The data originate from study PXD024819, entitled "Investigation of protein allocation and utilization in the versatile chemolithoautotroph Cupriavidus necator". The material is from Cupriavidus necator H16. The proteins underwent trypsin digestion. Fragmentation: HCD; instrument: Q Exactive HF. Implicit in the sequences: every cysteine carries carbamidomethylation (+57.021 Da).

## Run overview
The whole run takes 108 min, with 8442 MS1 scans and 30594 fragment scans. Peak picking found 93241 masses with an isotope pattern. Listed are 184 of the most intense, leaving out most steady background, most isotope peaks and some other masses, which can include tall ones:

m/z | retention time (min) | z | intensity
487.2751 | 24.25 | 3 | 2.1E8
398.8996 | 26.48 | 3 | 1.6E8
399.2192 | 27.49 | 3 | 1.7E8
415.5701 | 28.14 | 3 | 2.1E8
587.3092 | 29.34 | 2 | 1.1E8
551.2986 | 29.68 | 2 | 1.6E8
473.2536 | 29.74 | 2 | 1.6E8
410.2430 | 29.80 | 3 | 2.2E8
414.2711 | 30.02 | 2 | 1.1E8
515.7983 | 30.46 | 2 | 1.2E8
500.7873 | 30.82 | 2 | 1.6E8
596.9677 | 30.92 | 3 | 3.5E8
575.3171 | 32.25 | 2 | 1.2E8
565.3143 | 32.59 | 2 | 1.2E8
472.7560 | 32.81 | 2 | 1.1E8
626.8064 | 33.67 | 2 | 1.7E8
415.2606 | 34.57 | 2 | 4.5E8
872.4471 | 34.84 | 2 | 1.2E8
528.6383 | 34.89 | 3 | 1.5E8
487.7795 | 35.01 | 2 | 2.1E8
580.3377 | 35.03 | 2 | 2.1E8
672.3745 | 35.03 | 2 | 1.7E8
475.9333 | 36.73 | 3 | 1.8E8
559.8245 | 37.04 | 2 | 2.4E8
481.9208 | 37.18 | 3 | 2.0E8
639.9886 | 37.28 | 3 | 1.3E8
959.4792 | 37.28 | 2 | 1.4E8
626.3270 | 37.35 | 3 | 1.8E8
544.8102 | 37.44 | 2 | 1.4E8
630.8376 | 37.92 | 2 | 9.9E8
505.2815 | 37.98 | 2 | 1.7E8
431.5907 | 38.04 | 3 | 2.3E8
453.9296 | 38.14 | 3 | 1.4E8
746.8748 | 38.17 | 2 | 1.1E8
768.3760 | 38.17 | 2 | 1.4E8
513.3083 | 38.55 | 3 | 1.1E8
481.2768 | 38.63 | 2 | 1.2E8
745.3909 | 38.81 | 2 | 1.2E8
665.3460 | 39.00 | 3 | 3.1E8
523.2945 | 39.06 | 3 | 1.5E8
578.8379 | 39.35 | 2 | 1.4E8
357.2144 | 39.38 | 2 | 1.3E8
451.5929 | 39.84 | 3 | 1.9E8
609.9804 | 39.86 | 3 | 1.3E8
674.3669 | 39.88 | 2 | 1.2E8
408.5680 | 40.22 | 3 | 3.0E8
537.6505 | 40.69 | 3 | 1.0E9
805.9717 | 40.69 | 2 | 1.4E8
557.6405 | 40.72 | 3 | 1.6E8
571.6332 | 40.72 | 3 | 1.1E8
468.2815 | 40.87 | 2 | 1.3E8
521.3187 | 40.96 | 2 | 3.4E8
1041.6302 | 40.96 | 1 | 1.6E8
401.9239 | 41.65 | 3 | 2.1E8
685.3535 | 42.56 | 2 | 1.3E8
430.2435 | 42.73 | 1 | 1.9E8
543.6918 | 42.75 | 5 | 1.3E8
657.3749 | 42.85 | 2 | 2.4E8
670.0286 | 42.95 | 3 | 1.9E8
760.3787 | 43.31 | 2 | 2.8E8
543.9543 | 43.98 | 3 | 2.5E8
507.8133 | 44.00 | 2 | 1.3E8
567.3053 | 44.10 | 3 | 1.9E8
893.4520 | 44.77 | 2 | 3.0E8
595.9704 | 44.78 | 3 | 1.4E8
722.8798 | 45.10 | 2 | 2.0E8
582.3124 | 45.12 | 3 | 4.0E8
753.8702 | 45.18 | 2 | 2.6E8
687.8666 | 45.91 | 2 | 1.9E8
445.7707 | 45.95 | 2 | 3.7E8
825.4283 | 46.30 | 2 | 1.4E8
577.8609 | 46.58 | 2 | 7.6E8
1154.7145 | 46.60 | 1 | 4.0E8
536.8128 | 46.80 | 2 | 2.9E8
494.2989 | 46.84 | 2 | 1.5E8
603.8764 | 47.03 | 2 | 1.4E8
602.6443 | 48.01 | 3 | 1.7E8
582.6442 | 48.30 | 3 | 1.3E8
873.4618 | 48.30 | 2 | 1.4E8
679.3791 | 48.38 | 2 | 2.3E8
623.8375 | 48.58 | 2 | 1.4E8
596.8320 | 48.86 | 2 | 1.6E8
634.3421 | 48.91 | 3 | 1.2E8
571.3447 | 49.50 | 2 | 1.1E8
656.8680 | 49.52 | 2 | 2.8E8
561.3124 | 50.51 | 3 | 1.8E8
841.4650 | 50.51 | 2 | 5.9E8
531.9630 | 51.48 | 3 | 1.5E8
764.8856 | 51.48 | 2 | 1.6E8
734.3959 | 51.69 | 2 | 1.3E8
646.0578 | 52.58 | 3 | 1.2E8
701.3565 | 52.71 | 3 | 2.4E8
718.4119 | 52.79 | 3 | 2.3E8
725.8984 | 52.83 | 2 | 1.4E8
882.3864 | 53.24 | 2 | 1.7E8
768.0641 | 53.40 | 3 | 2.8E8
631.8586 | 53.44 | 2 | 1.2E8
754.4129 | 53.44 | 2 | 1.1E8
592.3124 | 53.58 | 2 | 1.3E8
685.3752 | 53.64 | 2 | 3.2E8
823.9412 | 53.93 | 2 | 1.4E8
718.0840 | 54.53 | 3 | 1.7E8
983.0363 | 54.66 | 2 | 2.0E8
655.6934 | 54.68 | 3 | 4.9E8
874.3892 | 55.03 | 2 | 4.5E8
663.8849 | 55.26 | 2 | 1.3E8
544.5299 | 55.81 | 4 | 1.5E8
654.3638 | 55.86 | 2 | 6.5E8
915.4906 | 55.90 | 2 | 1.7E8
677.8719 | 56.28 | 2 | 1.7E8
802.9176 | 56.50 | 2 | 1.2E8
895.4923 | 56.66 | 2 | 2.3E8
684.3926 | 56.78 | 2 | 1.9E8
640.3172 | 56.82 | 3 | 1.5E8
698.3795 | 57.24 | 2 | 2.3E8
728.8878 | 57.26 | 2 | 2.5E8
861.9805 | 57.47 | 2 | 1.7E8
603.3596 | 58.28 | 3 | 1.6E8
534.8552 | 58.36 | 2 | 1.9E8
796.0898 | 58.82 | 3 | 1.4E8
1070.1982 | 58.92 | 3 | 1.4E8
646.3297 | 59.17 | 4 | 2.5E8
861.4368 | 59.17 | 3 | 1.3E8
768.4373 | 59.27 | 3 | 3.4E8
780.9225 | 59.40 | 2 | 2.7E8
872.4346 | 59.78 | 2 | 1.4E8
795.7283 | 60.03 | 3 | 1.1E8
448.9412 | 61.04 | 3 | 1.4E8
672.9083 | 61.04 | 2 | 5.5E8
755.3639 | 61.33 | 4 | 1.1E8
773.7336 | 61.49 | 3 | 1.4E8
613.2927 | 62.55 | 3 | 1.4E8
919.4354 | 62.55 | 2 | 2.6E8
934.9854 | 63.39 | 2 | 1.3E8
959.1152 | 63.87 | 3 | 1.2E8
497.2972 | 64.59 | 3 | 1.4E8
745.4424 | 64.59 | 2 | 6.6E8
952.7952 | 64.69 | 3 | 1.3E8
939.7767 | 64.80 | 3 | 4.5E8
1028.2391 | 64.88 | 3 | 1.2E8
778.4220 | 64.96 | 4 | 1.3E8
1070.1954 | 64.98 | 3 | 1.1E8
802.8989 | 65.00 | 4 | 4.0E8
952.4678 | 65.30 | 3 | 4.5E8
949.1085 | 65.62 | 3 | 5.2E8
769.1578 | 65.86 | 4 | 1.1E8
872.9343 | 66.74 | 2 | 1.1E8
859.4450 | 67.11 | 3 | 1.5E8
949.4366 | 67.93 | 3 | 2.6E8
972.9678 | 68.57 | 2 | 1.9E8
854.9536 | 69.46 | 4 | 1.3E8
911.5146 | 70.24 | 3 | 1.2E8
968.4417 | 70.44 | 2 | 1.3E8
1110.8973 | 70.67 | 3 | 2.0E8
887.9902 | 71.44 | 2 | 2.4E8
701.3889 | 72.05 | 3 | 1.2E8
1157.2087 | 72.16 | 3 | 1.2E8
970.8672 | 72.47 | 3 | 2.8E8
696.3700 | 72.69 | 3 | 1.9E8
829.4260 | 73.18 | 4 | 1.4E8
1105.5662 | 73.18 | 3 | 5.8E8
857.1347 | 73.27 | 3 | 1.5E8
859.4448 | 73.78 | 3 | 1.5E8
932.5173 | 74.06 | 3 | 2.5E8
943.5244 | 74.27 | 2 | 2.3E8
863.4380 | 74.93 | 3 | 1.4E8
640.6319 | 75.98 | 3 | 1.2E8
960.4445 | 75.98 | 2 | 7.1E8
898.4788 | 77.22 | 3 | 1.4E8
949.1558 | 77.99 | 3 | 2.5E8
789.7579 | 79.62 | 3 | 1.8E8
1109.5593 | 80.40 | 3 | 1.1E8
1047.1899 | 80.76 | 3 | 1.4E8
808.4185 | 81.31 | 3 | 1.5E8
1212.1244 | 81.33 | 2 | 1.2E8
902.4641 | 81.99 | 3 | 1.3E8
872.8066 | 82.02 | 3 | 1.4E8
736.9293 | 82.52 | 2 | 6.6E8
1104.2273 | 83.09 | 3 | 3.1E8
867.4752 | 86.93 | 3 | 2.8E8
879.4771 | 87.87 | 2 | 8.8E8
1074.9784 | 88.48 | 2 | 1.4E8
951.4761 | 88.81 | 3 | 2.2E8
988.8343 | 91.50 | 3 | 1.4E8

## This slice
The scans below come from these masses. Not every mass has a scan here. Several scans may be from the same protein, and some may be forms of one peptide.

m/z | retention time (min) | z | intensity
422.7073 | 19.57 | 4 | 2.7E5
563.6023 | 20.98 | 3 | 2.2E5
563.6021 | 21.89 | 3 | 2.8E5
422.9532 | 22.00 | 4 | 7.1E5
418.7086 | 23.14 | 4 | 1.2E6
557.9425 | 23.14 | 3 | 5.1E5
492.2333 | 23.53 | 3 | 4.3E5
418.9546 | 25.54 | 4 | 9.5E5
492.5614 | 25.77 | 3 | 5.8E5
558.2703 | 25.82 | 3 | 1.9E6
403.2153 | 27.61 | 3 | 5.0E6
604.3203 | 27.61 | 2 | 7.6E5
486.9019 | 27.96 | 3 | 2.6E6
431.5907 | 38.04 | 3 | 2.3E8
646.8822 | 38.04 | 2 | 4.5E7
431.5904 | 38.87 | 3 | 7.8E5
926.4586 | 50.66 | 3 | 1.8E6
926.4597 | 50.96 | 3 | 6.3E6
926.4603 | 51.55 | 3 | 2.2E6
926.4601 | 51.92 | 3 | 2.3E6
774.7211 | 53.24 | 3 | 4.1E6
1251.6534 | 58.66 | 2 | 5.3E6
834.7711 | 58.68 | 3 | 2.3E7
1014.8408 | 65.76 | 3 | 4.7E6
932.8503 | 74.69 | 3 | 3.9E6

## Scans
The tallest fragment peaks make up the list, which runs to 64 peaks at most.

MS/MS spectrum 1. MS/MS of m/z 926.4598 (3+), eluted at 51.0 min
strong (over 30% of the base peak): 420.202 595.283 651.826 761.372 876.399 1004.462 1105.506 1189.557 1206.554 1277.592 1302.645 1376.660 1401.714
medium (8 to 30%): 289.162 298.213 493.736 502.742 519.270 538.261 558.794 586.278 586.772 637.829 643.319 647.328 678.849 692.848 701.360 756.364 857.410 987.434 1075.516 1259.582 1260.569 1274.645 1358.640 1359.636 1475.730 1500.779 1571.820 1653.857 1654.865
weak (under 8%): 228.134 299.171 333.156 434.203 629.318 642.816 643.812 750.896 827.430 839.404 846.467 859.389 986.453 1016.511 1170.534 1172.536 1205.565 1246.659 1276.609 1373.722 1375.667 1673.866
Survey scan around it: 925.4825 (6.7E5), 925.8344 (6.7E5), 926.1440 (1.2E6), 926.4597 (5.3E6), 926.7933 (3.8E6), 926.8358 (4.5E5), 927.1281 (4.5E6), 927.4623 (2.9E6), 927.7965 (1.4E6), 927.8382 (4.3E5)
Marked peaks: internal NI (228.13) | y2 (289.16) | internal ANL (299.17) | internal FAN (333.16) | y3 (420.20) | internal TFAN (434.20) | b9-H2O 2+ (493.74) | b9 2+ (502.74) | y4 (519.27) | b10 2+ (538.26) | b11-H2O 2+ (586.28) | b11-NH3 2+ (586.77) | b11 2+ (595.28) | b12-H2O 2+ (642.82) | y5 (647.33) | b12 2+ (651.83) | b13-NH3 2+ (692.85) | b13 2+ (701.36) | b14 2+ (750.90) | b7 (756.36) | y6 (761.37) | b8-H2O (839.40) | b8 (857.41) | y7 (876.40) | b10 (1075.52) | y9 (1105.51) | b11-NH3 (1172.54) | b11 (1189.56) | y10 (1206.55) | y11-H2O (1259.58) | y11-NH3 (1260.57) | a12 (1274.65) | y11 (1277.59) | b12 (1302.65) | y12-H2O (1358.64) | y12-NH3 (1359.64) | a13 (1373.72) | y12 (1376.66) | b13 (1401.71) | y13 (1475.73) | b14 (1500.78) | b15 (1571.82) | b16-H2O (1654.87)
Candidate peptides:
  ADERGNITFANLVVATTQN(+0.98)NQVMNR [95%]

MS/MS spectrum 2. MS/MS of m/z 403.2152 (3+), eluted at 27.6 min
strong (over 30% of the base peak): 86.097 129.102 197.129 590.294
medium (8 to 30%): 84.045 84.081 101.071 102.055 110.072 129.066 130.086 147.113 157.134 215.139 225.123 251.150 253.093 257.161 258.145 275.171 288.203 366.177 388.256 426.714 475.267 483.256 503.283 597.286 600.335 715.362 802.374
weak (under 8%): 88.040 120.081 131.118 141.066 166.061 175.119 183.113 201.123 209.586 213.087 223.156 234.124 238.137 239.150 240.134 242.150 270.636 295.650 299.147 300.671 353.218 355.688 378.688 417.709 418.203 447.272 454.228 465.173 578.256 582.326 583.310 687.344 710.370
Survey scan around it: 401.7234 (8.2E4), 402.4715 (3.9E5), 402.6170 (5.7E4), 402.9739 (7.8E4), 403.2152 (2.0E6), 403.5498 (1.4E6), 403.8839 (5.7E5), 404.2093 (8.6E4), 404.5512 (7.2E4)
Marked peaks: Imm-E-H2O (84.05) | Imm-K-NH3 (84.08) | Imm-L/I (86.10) | Imm-D (88.04) | Imm-Q (101.07) | a1 (102.06) | Imm-H (110.07) | y1-H2O (129.10) | y1-NH3 (130.09) | y1 (147.11) | internal DP (213.09) | a2 (215.14) | internal LH-CO (223.16) | b2-H2O (225.12) | b4-H2O 2+ (238.14) | internal LQ (242.15) | internal LH (251.15) | internal HD (253.09) | y2-H2O (257.16) | y2-NH3 (258.15) | y2 (275.17) | b5-H2O 2+ (295.65) | y5 2+ (300.67) | internal LHD (366.18) | y3 (388.26) | y7-H2O 2+ (417.71) | y7-NH3 2+ (418.20) | y7 2+ (426.71) | internal PDLQ (454.23) | internal HDPD (465.17) | b4-H2O (475.27) | y8 2+ (483.26) | y4 (503.28) | y5-H2O (582.33) | y5-NH3 (583.31) | b5-H2O (590.29) | y5 (600.34) | b6-H2O (687.34) | y6 (715.36) | b7-H2O (802.37)
Candidate peptides:
  ELLHDPDLQK [99%]

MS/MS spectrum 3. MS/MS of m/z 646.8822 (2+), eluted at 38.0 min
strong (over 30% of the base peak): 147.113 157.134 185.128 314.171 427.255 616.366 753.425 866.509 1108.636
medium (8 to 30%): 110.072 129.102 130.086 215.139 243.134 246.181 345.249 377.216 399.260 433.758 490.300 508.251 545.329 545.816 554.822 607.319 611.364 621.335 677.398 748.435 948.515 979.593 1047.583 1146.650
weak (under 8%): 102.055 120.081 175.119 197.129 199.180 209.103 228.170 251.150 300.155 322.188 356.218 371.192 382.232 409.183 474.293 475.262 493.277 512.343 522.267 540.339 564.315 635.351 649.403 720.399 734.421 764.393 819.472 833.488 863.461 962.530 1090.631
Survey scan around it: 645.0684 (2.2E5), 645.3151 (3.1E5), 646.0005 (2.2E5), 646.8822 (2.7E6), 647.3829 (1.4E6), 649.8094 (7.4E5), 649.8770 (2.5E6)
Marked peaks: Imm-E (102.06) | Imm-H (110.07) | y1-H2O (129.10) | y1-NH3 (130.09) | y1 (147.11) | a2 (157.13) | b2 (185.13) | internal HA (209.10) | internal IE-CO (215.14) | y2-H2O (228.17) | internal IE (243.13) | y2 (246.18) | internal LH (251.15) | internal AEV (300.16) | b3 (314.17) | internal LHA (322.19) | y3 (345.25) | internal IEI (356.22) | internal AAEV (371.19) | y7 2+ (377.22) | a4 (399.26) | internal HAAE (409.18) | b4 (427.26) | y8 2+ (433.76) | y4 (474.29) | y9 2+ (490.30) | internal EILH (493.28) | a5 (512.34) | b5 (540.34) | y5 (545.33) | y10-H2O 2+ (545.82) | y10 2+ (554.82) | y11 2+ (611.36) | y6 (616.37) | a6 (649.40) | b6 (677.40) | b7 (748.44) | y7 (753.43) | b8 (819.47) | y8 (866.51) | b9 (948.52) | y9 (979.59) | b10 (1047.58) | y10-H2O (1090.63) | y10 (1108.64) | b11 (1146.65)
Candidate peptides:
  AIEILHAAEVVK [99%]

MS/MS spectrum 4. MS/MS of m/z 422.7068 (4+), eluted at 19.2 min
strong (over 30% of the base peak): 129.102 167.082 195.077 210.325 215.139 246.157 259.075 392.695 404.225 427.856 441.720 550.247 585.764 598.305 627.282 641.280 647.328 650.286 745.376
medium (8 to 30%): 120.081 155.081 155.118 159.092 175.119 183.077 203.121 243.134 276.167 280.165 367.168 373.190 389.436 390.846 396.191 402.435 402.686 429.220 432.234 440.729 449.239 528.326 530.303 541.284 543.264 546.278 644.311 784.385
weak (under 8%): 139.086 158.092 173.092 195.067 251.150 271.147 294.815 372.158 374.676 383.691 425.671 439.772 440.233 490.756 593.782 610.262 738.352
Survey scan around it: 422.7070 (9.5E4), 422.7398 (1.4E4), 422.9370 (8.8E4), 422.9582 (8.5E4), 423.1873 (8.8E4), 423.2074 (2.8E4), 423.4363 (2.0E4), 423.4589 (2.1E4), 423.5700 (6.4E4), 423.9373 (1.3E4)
Marked peaks: b3 2+ (158.09) | Imm-W (159.09) | y1 (175.12) | y2 (246.16) | y6-H2O 2+ (383.69) | y6 2+ (392.70) | b4 (429.22) | y3 (432.23) | y7-H2O 2+ (440.23) | y7-NH3 2+ (440.73) | y7 2+ (449.24) | y8-H2O 2+ (490.76) | b5 (543.26) | y4 (546.28) | y5 (647.33) | y6 (784.39)
Candidate peptides:
  GRTNNM(+15.99)TLHTNWAR [98%]
Probable second peptide in the scan: EM(+15.99)LEAGCHFGHQTR, 4+, precursor 422.94. Ions: y2 (276.17) | y3 (404.23) | y4 (541.28) | y5 (598.31) | y6 (745.38)

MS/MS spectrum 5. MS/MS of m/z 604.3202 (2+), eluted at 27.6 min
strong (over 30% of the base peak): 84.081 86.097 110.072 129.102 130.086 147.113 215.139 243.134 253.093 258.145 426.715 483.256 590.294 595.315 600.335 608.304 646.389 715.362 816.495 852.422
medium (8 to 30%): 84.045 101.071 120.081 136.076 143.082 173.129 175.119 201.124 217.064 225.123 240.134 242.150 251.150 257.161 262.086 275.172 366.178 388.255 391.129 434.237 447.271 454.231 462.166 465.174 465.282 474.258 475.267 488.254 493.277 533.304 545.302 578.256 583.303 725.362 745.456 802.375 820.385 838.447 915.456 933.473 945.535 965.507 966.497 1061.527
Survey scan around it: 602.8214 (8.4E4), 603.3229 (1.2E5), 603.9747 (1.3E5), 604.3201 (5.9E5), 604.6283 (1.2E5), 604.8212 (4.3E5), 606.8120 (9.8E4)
Same neutral mass as scan 2, in a different charge state and at about the same time. Recurring here: scan 2's y1, y2, y3, y5, y6, y7 2+ and y8 2+.
Marked peaks: Imm-E-H2O (84.05) | Imm-K-NH3 (84.08) | Imm-L/I (86.10) | Imm-Q (101.07) | Imm-H (110.07) | y1-H2O (129.10) | y1-NH3 (130.09) | y1 (147.11) | a2 (215.14) | b2-H2O (225.12) | internal LQ (242.15) | b2 (243.13) | internal LH (251.15) | internal HD (253.09) | y2-H2O (257.16) | y2-NH3 (258.15) | y2 (275.17) | internal LHD (366.18) | y3 (388.26) | y7 2+ (426.72) | internal PDLQ (454.23) | internal HDPD (465.17) | a4 (465.28) | b4-H2O (475.27) | y8 2+ (483.26) | b4 (493.28) | y5-NH3 (583.30) | b5-H2O (590.29) | p-H2O 2+ (595.32) | y5 (600.34) | b5 (608.30) | y6 (715.36) | b7-H2O (802.38) | b7 (820.39) | y7 (852.42) | b8-H2O (915.46) | b8 (933.47) | y8 (965.51) | b9 (1061.53)
Candidate peptides:
  ELLHDPDLQK [99%]
Probable second peptide in the scan: M(+15.99)NEAVIVSTAR, 2+, precursor 603.81. Ions: y1 (175.12) | b2 (262.09) | b3 (391.13) | y4 (434.24) | b4 (462.17) | y5 (533.30) | y6 (646.39) | y7 (745.46) | y8 (816.50) | y9 (945.54)

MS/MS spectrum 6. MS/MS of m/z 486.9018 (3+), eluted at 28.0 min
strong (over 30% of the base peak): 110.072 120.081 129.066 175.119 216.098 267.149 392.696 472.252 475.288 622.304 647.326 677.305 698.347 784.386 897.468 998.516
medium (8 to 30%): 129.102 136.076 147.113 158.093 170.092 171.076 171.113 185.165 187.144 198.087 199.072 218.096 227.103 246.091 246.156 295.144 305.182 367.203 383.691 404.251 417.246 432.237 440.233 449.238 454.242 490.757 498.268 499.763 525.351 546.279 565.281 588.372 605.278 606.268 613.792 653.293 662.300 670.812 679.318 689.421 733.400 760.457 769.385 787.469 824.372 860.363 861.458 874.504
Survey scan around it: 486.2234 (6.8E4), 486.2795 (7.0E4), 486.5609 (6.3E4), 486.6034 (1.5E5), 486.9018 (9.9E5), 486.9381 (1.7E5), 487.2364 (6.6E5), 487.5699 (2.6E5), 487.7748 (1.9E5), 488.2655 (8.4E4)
Against scan 4, the neutral mass is about 229.11 Da lighter. The peaks in common include scan 4's y1, y2, y3, y4, y5, y6, y6 2+ and y7 2+.
Marked peaks: Imm-H (110.07) | y1-NH3 (158.09) | y1 (175.12) | b2-H2O (198.09) | b2-NH3 (199.07) | b2 (216.10) | internal NM-CO (218.10) | internal NM (246.09) | y2 (246.16) | y6-H2O 2+ (383.69) | y6 2+ (392.70) | y3 (432.24) | y7-H2O 2+ (440.23) | y7 2+ (449.24) | y8-H2O 2+ (490.76) | y8 2+ (499.76) | y4 (546.28) | y9 2+ (565.28) | y10-NH3 2+ (613.79) | y10 2+ (622.30) | y5 (647.33) | y11-NH3 2+ (670.81) | y6 (784.39) | y7 (897.47) | y8 (998.52)
Candidate peptides:
  TNNMTLHTNWAR [99%]

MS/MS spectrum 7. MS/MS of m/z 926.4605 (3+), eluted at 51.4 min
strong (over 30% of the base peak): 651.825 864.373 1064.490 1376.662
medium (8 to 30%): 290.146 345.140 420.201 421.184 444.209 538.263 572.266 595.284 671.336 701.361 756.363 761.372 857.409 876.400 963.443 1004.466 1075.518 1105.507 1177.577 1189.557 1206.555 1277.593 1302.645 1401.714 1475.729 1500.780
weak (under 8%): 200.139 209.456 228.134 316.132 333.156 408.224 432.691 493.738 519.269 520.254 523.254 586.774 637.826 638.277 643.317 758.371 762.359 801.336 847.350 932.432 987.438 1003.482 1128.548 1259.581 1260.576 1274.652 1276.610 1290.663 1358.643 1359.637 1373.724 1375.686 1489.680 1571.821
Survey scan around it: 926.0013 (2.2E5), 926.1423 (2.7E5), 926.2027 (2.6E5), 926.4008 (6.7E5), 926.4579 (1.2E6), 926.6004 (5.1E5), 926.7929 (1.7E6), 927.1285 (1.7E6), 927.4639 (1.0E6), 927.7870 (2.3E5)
Same precursor as scan 1 and at about the same time. A modification may sit on another residue here, which would move the fragments between the two sites. Recurring here: that scan's b14, b15, y7, y9, y10, y11, y12 and y13.
Marked peaks: internal NI-CO (200.14) | internal NI (228.13) | y2 (290.15) | internal FAN (333.16) | b8-H2O 2+ (420.20) | y3 (421.18) | b9-H2O 2+ (493.74) | y4 (520.25) | b10 2+ (538.26) | b11-NH3 2+ (586.77) | b11 2+ (595.28) | b12-NH3 2+ (643.32) | b12 2+ (651.83) | b13 2+ (701.36) | b7 (756.36) | y6 (762.36) | b8 (857.41) | y7 (876.40) | b10 (1075.52) | y9 (1105.51) | b11 (1189.56) | y10 (1206.56) | y11-H2O (1259.58) | y11-NH3 (1260.58) | a12 (1274.65) | y11 (1277.59) | b12 (1302.65) | y12-H2O (1358.64) | y12-NH3 (1359.64) | a13 (1373.72) | y12 (1376.66) | b13 (1401.71) | y13 (1475.73) | b14 (1500.78) | b15 (1571.82)
Candidate peptides:
  ADERGNITFANLVVATTQNNQVMN(+0.98)R [80%]
  ADERGNITFANLVVATTQN(+0.98)NQVMNR [10%]
  ADERGNITFANLVVATTQNN(+0.98)QVMNR [5%]
The fragments leave the site open.

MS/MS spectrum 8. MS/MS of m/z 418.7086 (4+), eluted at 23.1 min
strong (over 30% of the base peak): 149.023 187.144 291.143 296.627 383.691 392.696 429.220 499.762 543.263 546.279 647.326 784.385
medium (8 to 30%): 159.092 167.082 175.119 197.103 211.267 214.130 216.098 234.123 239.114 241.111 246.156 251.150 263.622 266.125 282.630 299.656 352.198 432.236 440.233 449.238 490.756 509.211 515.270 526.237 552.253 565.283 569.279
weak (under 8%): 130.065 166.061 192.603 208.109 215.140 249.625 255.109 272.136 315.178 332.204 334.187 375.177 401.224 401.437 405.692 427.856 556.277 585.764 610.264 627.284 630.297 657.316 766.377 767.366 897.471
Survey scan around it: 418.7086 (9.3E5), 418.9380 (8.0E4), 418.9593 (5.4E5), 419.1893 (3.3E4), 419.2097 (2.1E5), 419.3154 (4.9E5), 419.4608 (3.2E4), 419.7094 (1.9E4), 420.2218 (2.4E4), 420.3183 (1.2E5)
Relative to scan 4, the neutral mass is about 15.99 Da lighter. The peaks in common include that scan's y1, y2, y3, y4, y5, y6, y6 2+ and y7 2+.
Marked peaks: Imm-W (159.09) | y1 (175.12) | internal TL-CO (187.14) | b2-NH3 (197.10) | y3-NH3 2+ (208.11) | b2 (214.13) | internal TL (215.14) | internal TN (216.10) | internal HT (239.11) | y2 (246.16) | internal LH (251.15) | b5-NH3 2+ (263.62) | b5 2+ (272.14) | b3 (315.18) | internal TLH-H2O (334.19) | internal TLH (352.20) | y6-H2O 2+ (383.69) | y6 2+ (392.70) | a4 (401.22) | b4 (429.22) | y3 (432.24) | y7-H2O 2+ (440.23) | y7 2+ (449.24) | y8-H2O 2+ (490.76) | y8 2+ (499.76) | a5 (515.27) | b5-NH3 (526.24) | b5 (543.26) | y4 (546.28) | y9-H2O 2+ (556.28) | y9 2+ (565.28) | y5-NH3 (630.30) | y5 (647.33) | y6-H2O (766.38) | y6-NH3 (767.37) | y6 (784.39) | y7 (897.47)
Candidate peptides:
  GRTNNMTLHTNWAR [99%]

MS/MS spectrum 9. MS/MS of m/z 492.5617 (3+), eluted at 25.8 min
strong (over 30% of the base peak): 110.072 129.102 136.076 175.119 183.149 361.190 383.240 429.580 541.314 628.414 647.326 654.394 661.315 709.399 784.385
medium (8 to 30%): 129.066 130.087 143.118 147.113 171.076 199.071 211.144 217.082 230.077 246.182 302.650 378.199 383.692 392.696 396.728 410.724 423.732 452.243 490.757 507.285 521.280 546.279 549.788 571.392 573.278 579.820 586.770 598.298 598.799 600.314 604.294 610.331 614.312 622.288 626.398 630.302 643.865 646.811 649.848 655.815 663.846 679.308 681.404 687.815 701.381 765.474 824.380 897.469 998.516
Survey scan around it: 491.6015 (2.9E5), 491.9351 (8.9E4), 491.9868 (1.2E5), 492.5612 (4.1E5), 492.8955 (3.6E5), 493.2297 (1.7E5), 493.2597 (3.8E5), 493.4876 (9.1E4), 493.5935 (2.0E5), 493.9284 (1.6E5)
Compared with scan 6, this peptide measures about 16.98 Da heavier. The peaks in common include scan 6's y1, y4, y5, y6, y6 2+, y7 and y8.
Marked peaks: Imm-H (110.07) | y1 (175.12) | b2-H2O (199.07) | b2 (217.08) | y6-H2O 2+ (383.69) | y6 2+ (392.70) | y8-H2O 2+ (490.76) | y4 (546.28) | y9 2+ (573.28) | y10-CH4SO 2+ (598.30) | y10-CH4SO 2+ isotope (598.80) | y10 2+ (630.30) | y5 (647.33) | y11-CH4SO 2+ (655.82) | y11-NH3 2+ (679.31) | y11 2+ (687.82) | y6 (784.39) | y7 (897.47) | y8 (998.52)
Candidate peptides:
  TN(+0.98)NM(+15.99)TLHTNWAR [98%]

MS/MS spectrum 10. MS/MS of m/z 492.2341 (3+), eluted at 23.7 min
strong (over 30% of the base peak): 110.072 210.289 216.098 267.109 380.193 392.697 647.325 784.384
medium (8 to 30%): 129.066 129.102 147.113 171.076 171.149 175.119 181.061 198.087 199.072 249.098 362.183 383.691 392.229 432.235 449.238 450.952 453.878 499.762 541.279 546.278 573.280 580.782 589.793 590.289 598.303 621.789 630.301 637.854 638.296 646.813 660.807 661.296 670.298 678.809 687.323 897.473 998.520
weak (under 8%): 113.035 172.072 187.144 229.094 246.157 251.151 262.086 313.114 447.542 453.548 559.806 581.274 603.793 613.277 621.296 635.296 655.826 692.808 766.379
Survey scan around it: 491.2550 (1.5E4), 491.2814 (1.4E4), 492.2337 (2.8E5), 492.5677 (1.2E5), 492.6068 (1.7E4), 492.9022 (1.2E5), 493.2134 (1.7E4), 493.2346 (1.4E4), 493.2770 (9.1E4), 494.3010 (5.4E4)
Compared with scan 9, the neutral mass is about 0.98 Da lighter. Shared peaks include that scan's y4, y5, y6, y6 2+, y7, y8, y9 2+ and y10 2+. Shifted by that mass, divided by the ion's charge: that scan's b2 to 216.10, y11 2+ to 687.32.
Marked peaks: Imm-H (110.07) | y1 (175.12) | b2-H2O (198.09) | b2-NH3 (199.07) | b2 (216.10) | internal NN (229.09) | y2 (246.16) | internal LH (251.15) | internal NM(+15.99) (262.09) | b3-NH3 (313.11) | y6-H2O 2+ (383.69) | y6 2+ (392.70) | y3 (432.24) | y7 2+ (449.24) | y8 2+ (499.76) | y9-CH4SO 2+ (541.28) | y4 (546.28) | y9 2+ (573.28) | y10-CH4SO 2+ (598.30) | y10-H2O 2+ (621.30) | y10-NH3 2+ (621.79) | y10 2+ (630.30) | y5 (647.33) | y11-NH3 2+ (678.81) | y11 2+ (687.32) | y6-H2O (766.38) | y6 (784.38) | y7 (897.47) | y8 (998.52)
Candidate peptides:
  TNNM(+15.99)TLHTNWAR [99%]

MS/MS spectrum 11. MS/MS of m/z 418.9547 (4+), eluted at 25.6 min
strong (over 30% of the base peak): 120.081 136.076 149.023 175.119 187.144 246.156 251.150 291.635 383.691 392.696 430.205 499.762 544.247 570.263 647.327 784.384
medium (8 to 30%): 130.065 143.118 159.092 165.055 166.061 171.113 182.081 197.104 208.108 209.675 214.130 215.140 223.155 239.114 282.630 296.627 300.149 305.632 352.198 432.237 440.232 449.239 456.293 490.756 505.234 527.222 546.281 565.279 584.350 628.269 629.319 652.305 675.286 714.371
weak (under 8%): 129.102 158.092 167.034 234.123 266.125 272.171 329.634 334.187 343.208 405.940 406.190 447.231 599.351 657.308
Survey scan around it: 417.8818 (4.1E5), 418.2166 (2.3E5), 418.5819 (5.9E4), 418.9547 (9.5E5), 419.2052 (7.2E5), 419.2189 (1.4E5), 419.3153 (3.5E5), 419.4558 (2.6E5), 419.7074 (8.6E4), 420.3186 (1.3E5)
Against scan 8, this peptide measures about 0.98 Da heavier. Recurring here: that scan's y3, y4, y5, y6, y6 2+, y7 2+, y8 2+ and y9 2+. Moved by the same mass: that scan's b4 to 430.21, b5 to 544.25.
Marked peaks: b3 2+ (158.09) | Imm-W (159.09) | y1 (175.12) | internal TL-CO (187.14) | b2-NH3 (197.10) | y3-NH3 2+ (208.11) | b2 (214.13) | internal TL (215.14) | internal LH-CO (223.16) | internal HT (239.11) | y2 (246.16) | internal LH (251.15) | b6-NH3 2+ (329.63) | internal TLH-H2O (334.19) | internal TLH (352.20) | y6-H2O 2+ (383.69) | y6 2+ (392.70) | b4 (430.21) | y3 (432.24) | y7-H2O 2+ (440.23) | y7 2+ (449.24) | y8-H2O 2+ (490.76) | y8 2+ (499.76) | b9-NH3 2+ (505.23) | b5-NH3 (527.22) | b5 (544.25) | y4 (546.28) | y9 2+ (565.28) | y5-H2O (629.32) | y5 (647.33) | b6 (675.29) | y6 (784.38)
Candidate peptides:
  GRTN(+0.98)NMTLHTNWAR [85%]
  GRTNN(+0.98)MTLHTNWAR [10%]
The fragments leave the site open.

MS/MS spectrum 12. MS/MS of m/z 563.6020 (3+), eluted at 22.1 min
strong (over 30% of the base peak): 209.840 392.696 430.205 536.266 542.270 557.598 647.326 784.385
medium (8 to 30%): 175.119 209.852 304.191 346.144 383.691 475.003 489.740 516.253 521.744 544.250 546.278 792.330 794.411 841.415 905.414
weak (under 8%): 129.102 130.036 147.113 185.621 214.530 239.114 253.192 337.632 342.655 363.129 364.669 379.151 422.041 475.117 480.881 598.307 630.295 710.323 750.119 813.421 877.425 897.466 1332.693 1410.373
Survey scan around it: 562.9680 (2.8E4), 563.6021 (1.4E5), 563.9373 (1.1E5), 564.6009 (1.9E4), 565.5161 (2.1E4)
Relative to scan 4, the neutral mass is about 0.99 Da heavier. The peaks in common include that scan's y1, y4, y5, y6 and y6 2+. Moved by the same mass: that scan's b4 to 430.21, b5 to 544.25.
Marked peaks: y1 (175.12) | internal HT (239.11) | b6-NH3 2+ (337.63) | b6 2+ (346.14) | y6-H2O 2+ (383.69) | y6 2+ (392.70) | b4 (430.21) | a5 (516.25) | b9 2+ (521.74) | p-CH4SO 3+ (542.27) | b5 (544.25) | y4 (546.28) | p-H2O 3+ (557.60) | y10 2+ (630.30) | y5 (647.33) | y6 (784.39) | b7 (792.33) | b8-CH4SO (841.42) | a8 (877.43) | y7 (897.47) | b8 (905.41)
Candidate peptides:
  GRTN(+0.98)NM(+15.99)TLHTNWAR [85%]
  GRTNN(+0.98)M(+15.99)TLHTNWAR [10%]
The fragments leave the site open.

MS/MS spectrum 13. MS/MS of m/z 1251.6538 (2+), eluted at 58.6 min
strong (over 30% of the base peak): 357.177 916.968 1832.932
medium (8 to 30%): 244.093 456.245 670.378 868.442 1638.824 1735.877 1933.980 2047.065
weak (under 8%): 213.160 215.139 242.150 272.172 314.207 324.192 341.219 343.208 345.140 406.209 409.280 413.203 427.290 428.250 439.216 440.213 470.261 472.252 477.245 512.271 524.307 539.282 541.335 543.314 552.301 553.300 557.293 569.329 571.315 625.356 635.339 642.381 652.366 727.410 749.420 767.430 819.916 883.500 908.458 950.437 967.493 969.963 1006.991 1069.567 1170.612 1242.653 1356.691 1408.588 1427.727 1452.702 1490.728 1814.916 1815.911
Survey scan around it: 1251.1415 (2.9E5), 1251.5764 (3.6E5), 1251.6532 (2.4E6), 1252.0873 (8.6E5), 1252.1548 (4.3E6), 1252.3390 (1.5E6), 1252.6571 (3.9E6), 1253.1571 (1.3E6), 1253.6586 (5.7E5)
Marked peaks: internal LV (213.16) | internal LT (215.14) | internal QL (242.15) | b2 (244.09) | y2 (272.17) | internal VLT (314.21) | internal QLV (341.22) | y3 (343.21) | internal TGEG (345.14) | b3 (357.18) | internal PPPN (406.21) | internal LVLT (427.29) | a4 (428.25) | b4-NH3 (439.22) | b4 (456.25) | y4 (472.25) | internal PPPNA (477.25) | a5 (541.34) | b5-NH3 (552.30) | b5 (569.33) | y5 (571.32) | a6 (642.38) | b6-H2O (652.37) | b6 (670.38) | y7 (727.41) | b7-H2O (749.42) | b7 (767.43) | y16 2+ (819.92) | y17 2+ (868.44) | y9 (883.50) | y18-NH3 2+ (908.46) | y18 2+ (916.97) | y19 2+ (967.49) | y11 (1069.57) | y12 (1170.61) | p-H2O 2+ (1242.65) | y13 (1356.69) | y14 (1427.73) | y16 (1638.82) | y17 (1735.88) | b18-H2O (1814.92) | b18-H2O isotope (1815.91) | b18 (1832.93) | y19 (1933.98) | y20 (2047.07)
Candidate peptides:
  DQLVLTPPPNAWTGEGVGVVEAPR [99%]

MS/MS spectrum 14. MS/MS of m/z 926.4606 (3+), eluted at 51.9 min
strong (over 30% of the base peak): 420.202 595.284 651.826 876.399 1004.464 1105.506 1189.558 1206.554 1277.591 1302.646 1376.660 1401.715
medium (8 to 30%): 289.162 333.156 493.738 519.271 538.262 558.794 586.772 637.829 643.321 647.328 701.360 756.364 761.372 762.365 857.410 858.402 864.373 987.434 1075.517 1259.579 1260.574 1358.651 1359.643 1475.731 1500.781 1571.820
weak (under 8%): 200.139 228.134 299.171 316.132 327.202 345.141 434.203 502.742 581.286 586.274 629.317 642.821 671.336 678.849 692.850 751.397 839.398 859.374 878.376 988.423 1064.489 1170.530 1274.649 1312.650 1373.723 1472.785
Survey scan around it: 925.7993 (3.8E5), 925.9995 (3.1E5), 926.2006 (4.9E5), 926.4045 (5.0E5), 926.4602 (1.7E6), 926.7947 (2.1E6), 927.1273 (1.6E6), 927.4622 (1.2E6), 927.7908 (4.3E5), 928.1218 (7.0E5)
Same precursor as scan 1. Shared peaks include scan 1's y5, y6, y7, y9, y10, y11, y12 and y13.
Marked peaks: internal NI-CO (200.14) | internal NI (228.13) | y2 (289.16) | internal ANL (299.17) | internal NLV (327.20) | internal FAN (333.16) | internal TQN(+0.98) (345.14) | y3 (420.20) | internal TFAN (434.20) | b9-H2O 2+ (493.74) | b9 2+ (502.74) | y4 (519.27) | b10 2+ (538.26) | b11-H2O 2+ (586.27) | b11-NH3 2+ (586.77) | b11 2+ (595.28) | b12-H2O 2+ (642.82) | y5 (647.33) | b12 2+ (651.83) | b13-NH3 2+ (692.85) | b13 2+ (701.36) | b7 (756.36) | y6 (761.37) | b8-H2O (839.40) | b8 (857.41) | y7-NH3 (859.37) | y7 (876.40) | b10 (1075.52) | y9 (1105.51) | b11 (1189.56) | y10 (1206.55) | y11-H2O (1259.58) | y11-NH3 (1260.57) | a12 (1274.65) | y11 (1277.59) | b12 (1302.65) | y12-H2O (1358.65) | y12-NH3 (1359.64) | a13 (1373.72) | y12 (1376.66) | b13 (1401.72) | a14 (1472.79) | y13 (1475.73) | b14 (1500.78) | b15 (1571.82)
Candidate peptides:
  ADERGNITFANLVVATTQN(+0.98)NQVMNR [60%]
  ADERGNITFANLVVATTQNN(+0.98)QVMNR [40%]
The fragments leave the site open.

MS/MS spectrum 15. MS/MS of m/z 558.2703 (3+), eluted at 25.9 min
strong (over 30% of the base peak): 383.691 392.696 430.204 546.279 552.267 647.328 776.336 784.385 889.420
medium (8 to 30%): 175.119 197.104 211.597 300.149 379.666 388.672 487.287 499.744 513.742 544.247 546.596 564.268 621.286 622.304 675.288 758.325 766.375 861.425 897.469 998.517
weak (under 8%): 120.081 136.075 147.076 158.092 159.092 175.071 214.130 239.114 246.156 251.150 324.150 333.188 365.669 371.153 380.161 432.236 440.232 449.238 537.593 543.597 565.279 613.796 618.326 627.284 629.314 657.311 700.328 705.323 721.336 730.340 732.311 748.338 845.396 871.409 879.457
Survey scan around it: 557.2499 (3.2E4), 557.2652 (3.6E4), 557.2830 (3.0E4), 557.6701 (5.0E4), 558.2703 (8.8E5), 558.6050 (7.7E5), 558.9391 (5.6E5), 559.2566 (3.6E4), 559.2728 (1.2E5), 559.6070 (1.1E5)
Same neutral mass as scan 11, in a different charge state and at about the same time. Recurring here: that scan's y2, y3, y4, y5, y6, y6 2+, y7 2+ and y9 2+.
Marked peaks: b3 2+ (158.09) | Imm-W (159.09) | y1 (175.12) | b2-NH3 (197.10) | b2 (214.13) | internal HT (239.11) | y2 (246.16) | internal LH (251.15) | b7-H2O 2+ (379.67) | b7-NH3 2+ (380.16) | y6-H2O 2+ (383.69) | b7 2+ (388.67) | y6 2+ (392.70) | b4 (430.20) | y3 (432.24) | y7-H2O 2+ (440.23) | y7 2+ (449.24) | b9 2+ (513.74) | b5 (544.25) | y4 (546.28) | p-H2O 3+ (552.27) | b10 2+ (564.27) | y9 2+ (565.28) | y10-NH3 2+ (613.80) | b11 2+ (621.29) | y10 2+ (622.30) | y5-H2O (629.31) | y5 (647.33) | b6 (675.29) | b12-H2O 2+ (705.32) | y12-H2O 2+ (721.34) | y12 2+ (730.34) | a7 (748.34) | b7-H2O (758.33) | y6-H2O (766.38) | b7 (776.34) | y6 (784.39) | a8 (861.43) | b8-H2O (871.41) | y7-H2O (879.46) | b8 (889.42) | y7 (897.47) | y8 (998.52)
Candidate peptides:
  GRTN(+0.98)NMTLHTNWAR [95%]

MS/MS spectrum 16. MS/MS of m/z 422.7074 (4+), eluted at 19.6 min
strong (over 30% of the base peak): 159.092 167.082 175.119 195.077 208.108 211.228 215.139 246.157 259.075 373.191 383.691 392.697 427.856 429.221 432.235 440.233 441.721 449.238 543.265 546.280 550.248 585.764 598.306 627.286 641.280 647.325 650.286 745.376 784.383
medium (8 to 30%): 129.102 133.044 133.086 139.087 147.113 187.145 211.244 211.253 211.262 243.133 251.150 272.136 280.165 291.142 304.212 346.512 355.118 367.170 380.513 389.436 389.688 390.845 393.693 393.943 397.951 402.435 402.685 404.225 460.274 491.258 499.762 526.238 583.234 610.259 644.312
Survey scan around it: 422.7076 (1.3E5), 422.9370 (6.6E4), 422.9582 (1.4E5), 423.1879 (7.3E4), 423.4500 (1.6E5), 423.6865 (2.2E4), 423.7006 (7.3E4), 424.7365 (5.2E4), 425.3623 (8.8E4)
Same precursor as scan 4 and at about the same time. The peaks in common include that scan's y1, y2, y3, y4, y5, y6, y6 2+ and y7 2+.
Marked peaks: Imm-W (159.09) | y1 (175.12) | y3-NH3 2+ (208.11) | y2 (246.16) | b5 2+ (272.14) | y6-H2O 2+ (383.69) | y6 2+ (392.70) | b4 (429.22) | y3 (432.24) | y7-H2O 2+ (440.23) | y7 2+ (449.24) | y8 2+ (499.76) | b5-NH3 (526.24) | b5 (543.27) | y4 (546.28) | y5 (647.33) | y6 (784.38)
Candidate peptides:
  GRTNNM(+15.99)TLHTNWAR [99%]

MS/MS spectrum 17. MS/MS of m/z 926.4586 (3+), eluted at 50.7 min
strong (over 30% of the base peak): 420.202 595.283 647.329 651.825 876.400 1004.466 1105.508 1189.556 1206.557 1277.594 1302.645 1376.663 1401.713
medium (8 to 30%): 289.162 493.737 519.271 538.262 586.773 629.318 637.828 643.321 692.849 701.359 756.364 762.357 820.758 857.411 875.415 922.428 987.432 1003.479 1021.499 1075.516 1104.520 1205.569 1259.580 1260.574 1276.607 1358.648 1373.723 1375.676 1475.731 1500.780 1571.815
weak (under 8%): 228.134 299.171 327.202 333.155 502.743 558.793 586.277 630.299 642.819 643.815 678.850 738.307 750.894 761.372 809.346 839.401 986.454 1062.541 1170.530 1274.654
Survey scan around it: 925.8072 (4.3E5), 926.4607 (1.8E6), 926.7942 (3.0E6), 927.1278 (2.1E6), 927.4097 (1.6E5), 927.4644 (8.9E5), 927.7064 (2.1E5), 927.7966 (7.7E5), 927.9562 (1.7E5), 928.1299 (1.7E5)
Same precursor as scan 1 and at about the same time. A modification may sit on another residue here, which would move the fragments between the two sites. Recurring here: scan 1's y4, y5, y7, y9, y10, y11, y12 and y13.
Marked peaks: internal NI (228.13) | y2 (289.16) | internal ANL (299.17) | internal NLV (327.20) | internal FAN (333.16) | y3 (420.20) | b9-H2O 2+ (493.74) | b9 2+ (502.74) | y4 (519.27) | b10 2+ (538.26) | b11-H2O 2+ (586.28) | b11-NH3 2+ (586.77) | b11 2+ (595.28) | y5-NH3 (630.30) | b12-H2O 2+ (642.82) | b12-H2O 2+ isotope (643.32) | y5 (647.33) | b12 2+ (651.83) | b13-NH3 2+ (692.85) | b13 2+ (701.36) | b14 2+ (750.89) | b7 (756.36) | y6 (762.36) | b8-H2O (839.40) | b8 (857.41) | y7 (876.40) | y8-NH3 (987.43) | b10 (1075.52) | y9 (1105.51) | b11 (1189.56) | y10 (1206.56) | y11-H2O (1259.58) | y11-NH3 (1260.57) | a12 (1274.65) | y11 (1277.59) | b12 (1302.65) | y12-H2O (1358.65) | a13 (1373.72) | y12 (1376.66) | b13 (1401.71) | y13 (1475.73) | b14 (1500.78) | b15 (1571.82)
Candidate peptides:
  ADERGNITFANLVVATTQNN(+0.98)QVMNR [95%]

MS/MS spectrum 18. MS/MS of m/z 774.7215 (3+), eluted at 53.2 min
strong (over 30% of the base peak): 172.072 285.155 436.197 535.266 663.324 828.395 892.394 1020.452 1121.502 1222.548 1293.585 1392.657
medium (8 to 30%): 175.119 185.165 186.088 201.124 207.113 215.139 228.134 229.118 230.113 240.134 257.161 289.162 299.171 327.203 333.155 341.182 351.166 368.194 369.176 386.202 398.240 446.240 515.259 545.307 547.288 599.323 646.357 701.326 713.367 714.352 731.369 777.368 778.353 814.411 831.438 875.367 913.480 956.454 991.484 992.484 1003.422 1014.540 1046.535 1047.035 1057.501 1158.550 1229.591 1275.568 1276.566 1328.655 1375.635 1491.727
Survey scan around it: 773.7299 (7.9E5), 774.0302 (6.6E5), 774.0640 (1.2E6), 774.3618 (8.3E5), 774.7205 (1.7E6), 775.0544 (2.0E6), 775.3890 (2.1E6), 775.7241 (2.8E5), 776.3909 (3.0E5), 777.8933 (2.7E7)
Marked peaks: b2 (172.07) | y1 (175.12) | internal AN (186.09) | internal IT (215.14) | internal NI (228.13) | internal TQ (230.11) | a3 (257.16) | b3 (285.16) | y2 (289.16) | internal ANL (299.17) | internal NLV (327.20) | internal FAN (333.16) | b4-H2O (368.19) | b4-NH3 (369.18) | b4 (386.20) | internal ANLV (398.24) | y3 (436.20) | internal FANL (446.24) | b5-H2O (515.26) | y4 (535.27) | y5-CH4SO (599.32) | y5 (663.32) | b7-NH3 (701.33) | y6-CH4SO (714.35) | y6 (778.35) | b8-NH3 (814.41) | y7-CH4SO (828.40) | b8 (831.44) | y7-NH3 (875.37) | y7 (892.39) | b9-NH3 (913.48) | y8-CH4SO (956.45) | y8-NH3 (1003.42) | y8 (1020.45) | y9-CH4SO (1057.50) | y9 (1121.50) | y10-CH4SO (1158.55) | y10 (1222.55) | y11-CH4SO (1229.59) | y11-H2O (1275.57) | y11-NH3 (1276.57) | y11 (1293.59) | y12-CH4SO (1328.66) | y12-NH3 (1375.64) | y12 (1392.66) | y13 (1491.73)
Candidate peptides:
  GNITFANLVVATTQNN(+0.98)QVM(+15.99)NR [60%]
  GNITFANLVVATTQN(+0.98)NQVM(+15.99)NR [40%]
The fragments leave the site open.

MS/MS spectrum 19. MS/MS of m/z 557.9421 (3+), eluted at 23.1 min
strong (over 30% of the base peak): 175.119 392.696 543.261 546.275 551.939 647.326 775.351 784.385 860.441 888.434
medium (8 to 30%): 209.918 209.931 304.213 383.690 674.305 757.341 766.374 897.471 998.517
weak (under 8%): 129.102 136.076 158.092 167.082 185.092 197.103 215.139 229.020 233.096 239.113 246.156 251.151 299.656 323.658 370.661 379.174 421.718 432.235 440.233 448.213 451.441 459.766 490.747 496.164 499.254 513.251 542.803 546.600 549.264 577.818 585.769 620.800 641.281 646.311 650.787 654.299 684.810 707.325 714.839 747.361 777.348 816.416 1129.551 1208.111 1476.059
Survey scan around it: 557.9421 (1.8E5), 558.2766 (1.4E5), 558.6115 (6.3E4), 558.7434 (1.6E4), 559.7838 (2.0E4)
Same neutral mass as scan 8, at another charge and at about the same time. Shared peaks include scan 8's y1, y2, y3, y4, y5, y6, y6 2+ and y7.
Marked peaks: b3 2+ (158.09) | y1 (175.12) | b2-NH3 (197.10) | internal TL (215.14) | internal MT (233.10) | internal HT (239.11) | y2 (246.16) | internal LH (251.15) | b7-H2O 2+ (379.17) | y6-H2O 2+ (383.69) | y6 2+ (392.70) | y3 (432.24) | y7-H2O 2+ (440.23) | b9 2+ (513.25) | b5 (543.26) | y4 (546.28) | p-H2O 3+ (551.94) | b11 2+ (620.80) | a6 (646.31) | y5 (647.33) | b6 (674.31) | a7 (747.36) | b7-H2O (757.34) | y6-H2O (766.37) | b7 (775.35) | y6 (784.39) | a8 (860.44) | b8 (888.43) | y7 (897.47) | y8 (998.52) | y9 (1129.55)
Candidate peptides:
  GRTNNMTLHTNWAR [99%]

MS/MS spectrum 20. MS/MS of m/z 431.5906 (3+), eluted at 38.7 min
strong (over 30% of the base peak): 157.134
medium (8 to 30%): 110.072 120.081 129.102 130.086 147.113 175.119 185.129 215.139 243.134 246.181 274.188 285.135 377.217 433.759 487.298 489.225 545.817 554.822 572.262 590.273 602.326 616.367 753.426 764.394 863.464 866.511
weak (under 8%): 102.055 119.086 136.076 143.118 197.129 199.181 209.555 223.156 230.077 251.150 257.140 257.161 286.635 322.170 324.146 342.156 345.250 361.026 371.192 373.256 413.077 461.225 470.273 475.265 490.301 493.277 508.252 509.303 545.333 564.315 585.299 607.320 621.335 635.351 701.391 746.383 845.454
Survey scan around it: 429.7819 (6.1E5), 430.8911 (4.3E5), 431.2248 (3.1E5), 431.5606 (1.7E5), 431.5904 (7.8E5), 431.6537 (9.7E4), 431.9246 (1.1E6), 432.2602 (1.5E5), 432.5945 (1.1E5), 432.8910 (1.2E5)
Same neutral mass as scan 3, at another charge. The peaks in common include scan 3's y5, y6, y7, y7 2+, y8, y8 2+, y9 2+ and y10 2+.
Marked peaks: Imm-E (102.06) | Imm-H (110.07) | y1-H2O (129.10) | y1-NH3 (130.09) | y1 (147.11) | a2 (157.13) | b2 (185.13) | internal IE-CO (215.14) | internal LH-CO (223.16) | internal IE (243.13) | y2 (246.18) | internal LH (251.15) | y3 (345.25) | internal AAEV (371.19) | y7 2+ (377.22) | y8 2+ (433.76) | y9 2+ (490.30) | internal EILH (493.28) | y5 (545.33) | y10-H2O 2+ (545.82) | y10 2+ (554.82) | y6 (616.37) | y7 (753.43) | y8 (866.51)
Candidate peptides:
  AIEILHAAEVVK [99%]
Probable second peptide in the scan: HFGFTVDNVVR, 3+, precursor 430.89. Ions: y1 (175.12) | y2 (274.19) | b2 (285.14) | b3 (342.16) | y3 (373.26) | y4 (487.30) | b4 (489.23) | b5 (590.27) | y5 (602.33) | y6 (701.39)

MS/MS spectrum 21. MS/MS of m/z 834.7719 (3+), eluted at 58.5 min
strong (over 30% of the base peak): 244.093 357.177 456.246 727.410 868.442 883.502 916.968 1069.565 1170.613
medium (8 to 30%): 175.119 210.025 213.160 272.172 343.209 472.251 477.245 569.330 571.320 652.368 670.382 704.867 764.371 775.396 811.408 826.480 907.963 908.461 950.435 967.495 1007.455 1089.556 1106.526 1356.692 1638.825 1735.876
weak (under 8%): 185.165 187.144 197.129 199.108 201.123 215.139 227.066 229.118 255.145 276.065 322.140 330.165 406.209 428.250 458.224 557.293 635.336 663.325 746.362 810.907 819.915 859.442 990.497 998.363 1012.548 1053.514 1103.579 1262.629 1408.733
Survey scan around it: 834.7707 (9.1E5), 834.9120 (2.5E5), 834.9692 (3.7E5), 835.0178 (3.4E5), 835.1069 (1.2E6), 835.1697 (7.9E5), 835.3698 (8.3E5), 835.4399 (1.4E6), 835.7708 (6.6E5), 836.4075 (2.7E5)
The same neutral mass as scan 13, in a different charge state and at about the same time. Shared peaks include that scan's y12, y13, y16, y16 2+, y17, y17 2+, y18 2+ and y19 2+.
Marked peaks: y1 (175.12) | internal LV-CO (185.17) | internal LT-CO (187.14) | internal LT-H2O (197.13) | internal TP (199.11) | internal VE-CO (201.12) | internal LV (213.16) | internal LT (215.14) | b2-NH3 (227.07) | internal VE (229.12) | b2 (244.09) | y2-NH3 (255.15) | y2 (272.17) | y3 (343.21) | b3 (357.18) | internal PPPN (406.21) | a4 (428.25) | b4 (456.25) | y4 (472.25) | internal PPPNA (477.25) | b5 (569.33) | y5 (571.32) | b6-H2O (652.37) | internal PPPNAW (663.33) | b6 (670.38) | y7 (727.41) | y16-H2O 2+ (810.91) | y16-NH3 2+ (811.41) | y16 2+ (819.92) | y8 (826.48) | y17-H2O 2+ (859.44) | y17 2+ (868.44) | y9 (883.50) | y18-H2O 2+ (907.96) | y18-NH3 2+ (908.46) | y18 2+ (916.97) | y19 2+ (967.50) | y10 (1012.55) | y11 (1069.57) | y12 (1170.61) | y13 (1356.69) | y16 (1638.83) | y17 (1735.88)
Candidate peptides:
  DQLVLTPPPNAWTGEGVGVVEAPR [99%]

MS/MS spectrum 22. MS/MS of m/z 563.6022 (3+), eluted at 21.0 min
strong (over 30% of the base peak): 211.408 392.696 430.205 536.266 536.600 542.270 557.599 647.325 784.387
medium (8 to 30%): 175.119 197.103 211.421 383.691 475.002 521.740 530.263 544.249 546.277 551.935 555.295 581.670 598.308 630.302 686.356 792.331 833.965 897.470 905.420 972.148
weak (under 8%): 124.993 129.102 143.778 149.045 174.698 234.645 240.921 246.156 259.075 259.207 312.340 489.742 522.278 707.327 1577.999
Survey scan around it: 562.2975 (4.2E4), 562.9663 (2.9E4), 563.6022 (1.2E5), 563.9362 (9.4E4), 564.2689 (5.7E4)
The same precursor as scan 12. Recurring here: that scan's b9 2+, y1, y4, y5, y6, y6 2+, y7 and y10 2+.
Marked peaks: y1 (175.12) | b2-NH3 (197.10) | y2 (246.16) | y6-H2O 2+ (383.69) | y6 2+ (392.70) | b4 (430.21) | b9 2+ (521.74) | p-CH4SO 3+ (542.27) | b5 (544.25) | y4 (546.28) | p-H2O 3+ (557.60) | y10 2+ (630.30) | y5 (647.33) | y6 (784.39) | b7 (792.33) | y7 (897.47) | b8 (905.42)
Candidate peptides:
  GRTN(+0.98)NM(+15.99)TLHTNWAR [90%]
  GRTNN(+0.98)M(+15.99)TLHTNWAR [5%]
The fragments leave the site open.

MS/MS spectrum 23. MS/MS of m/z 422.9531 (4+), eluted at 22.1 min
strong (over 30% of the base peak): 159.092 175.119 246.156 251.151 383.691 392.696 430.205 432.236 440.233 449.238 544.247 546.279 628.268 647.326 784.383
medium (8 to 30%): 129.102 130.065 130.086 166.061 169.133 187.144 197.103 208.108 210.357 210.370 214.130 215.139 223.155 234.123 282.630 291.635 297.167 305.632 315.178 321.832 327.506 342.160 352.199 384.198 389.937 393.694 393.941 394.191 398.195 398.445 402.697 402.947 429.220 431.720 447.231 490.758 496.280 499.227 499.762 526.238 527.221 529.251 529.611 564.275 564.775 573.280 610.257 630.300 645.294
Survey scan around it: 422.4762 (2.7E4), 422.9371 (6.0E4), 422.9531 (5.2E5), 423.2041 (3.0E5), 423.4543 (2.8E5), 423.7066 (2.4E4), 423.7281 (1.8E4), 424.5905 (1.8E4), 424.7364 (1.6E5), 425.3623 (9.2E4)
Same neutral mass as scan 12, at another charge and at about the same time. A modification may sit on another residue here, which would move the fragments between the two sites. Shared peaks include scan 12's b5, y1, y4, y5, y6 and y6 2+.
Marked peaks: Imm-W (159.09) | y1 (175.12) | internal TL-CO (187.14) | b2-NH3 (197.10) | y3-NH3 2+ (208.11) | b2 (214.13) | internal TL (215.14) | internal LH-CO (223.16) | y2 (246.16) | internal LH (251.15) | b3-H2O (297.17) | b3 (315.18) | internal TLH (352.20) | y6-H2O 2+ (383.69) | y6 2+ (392.70) | b4 (429.22) | y3 (432.24) | y7-H2O 2+ (440.23) | y7 2+ (449.24) | y8-H2O 2+ (490.76) | y8 2+ (499.76) | b5-H2O (526.24) | b5-NH3 (527.22) | y4-NH3 (529.25) | b5 (544.25) | y4 (546.28) | y9-H2O 2+ (564.28) | y9-H2O 2+ isotope (564.78) | y9 2+ (573.28) | y5-NH3 (630.30) | y5 (647.33) | y6 (784.38)
Candidate peptides:
  GRTNN(+0.98)M(+15.99)TLHTNWAR [75%]
  GRTN(+0.98)NM(+15.99)TLHTNWAR [25%]
The fragments leave the site open.

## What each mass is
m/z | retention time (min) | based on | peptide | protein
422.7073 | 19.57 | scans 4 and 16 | GRTNNM(+15.99)TLHTNWAR | hoxH
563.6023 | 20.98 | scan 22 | GRTN(+0.98)NM(+15.99)TLHTNWAR (site uncertain) | hoxH
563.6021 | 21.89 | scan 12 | GRTN(+0.98)NM(+15.99)TLHTNWAR (site uncertain) | hoxH
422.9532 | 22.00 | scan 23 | GRTNN(+0.98)M(+15.99)TLHTNWAR (site uncertain) | hoxH
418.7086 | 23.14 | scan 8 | GRTNNMTLHTNWAR | hoxH
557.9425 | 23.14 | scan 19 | GRTNNMTLHTNWAR | hoxH
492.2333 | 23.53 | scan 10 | TNNM(+15.99)TLHTNWAR | hoxH
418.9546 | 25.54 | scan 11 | GRTN(+0.98)NMTLHTNWAR (site uncertain) | hoxH
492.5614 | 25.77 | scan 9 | TN(+0.98)NM(+15.99)TLHTNWAR | hoxH
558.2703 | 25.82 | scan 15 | GRTN(+0.98)NMTLHTNWAR | hoxH
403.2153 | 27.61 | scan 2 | ELLHDPDLQK | hoxH
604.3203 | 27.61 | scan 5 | ELLHDPDLQK | hoxH
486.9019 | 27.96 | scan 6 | TNNMTLHTNWAR | hoxH
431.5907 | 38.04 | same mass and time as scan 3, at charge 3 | AIEILHAAEVVK | hoxH
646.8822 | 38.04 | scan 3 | AIEILHAAEVVK | hoxH
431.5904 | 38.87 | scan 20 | AIEILHAAEVVK | hoxH
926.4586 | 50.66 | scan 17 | ADERGNITFANLVVATTQNN(+0.98)QVMNR | hoxH
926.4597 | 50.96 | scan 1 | ADERGNITFANLVVATTQN(+0.98)NQVMNR | hoxH
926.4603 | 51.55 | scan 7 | ADERGNITFANLVVATTQNNQVMN(+0.98)R (site uncertain) | hoxH
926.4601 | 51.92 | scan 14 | ADERGNITFANLVVATTQN(+0.98)NQVMNR (site uncertain) | hoxH
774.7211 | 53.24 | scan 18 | GNITFANLVVATTQNN(+0.98)QVM(+15.99)NR (site uncertain) | hoxH
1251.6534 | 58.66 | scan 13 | DQLVLTPPPNAWTGEGVGVVEAPR | hoxH
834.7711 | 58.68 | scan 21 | DQLVLTPPPNAWTGEGVGVVEAPR | hoxH
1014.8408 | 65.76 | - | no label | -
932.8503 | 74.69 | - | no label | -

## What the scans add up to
- Scans 1, 2, 3, 4, 5, 6, 7, 8, 9, 10, 11, 12, 13, 14, 15, 16, 17, 18, 19, 20, 21, 22 and 23: 7 peptides of NAD-reducing hydrogenase HoxS subunit beta (hoxH, P22320). These scans cover residues 332-391 and 400-424 of its 488 residues.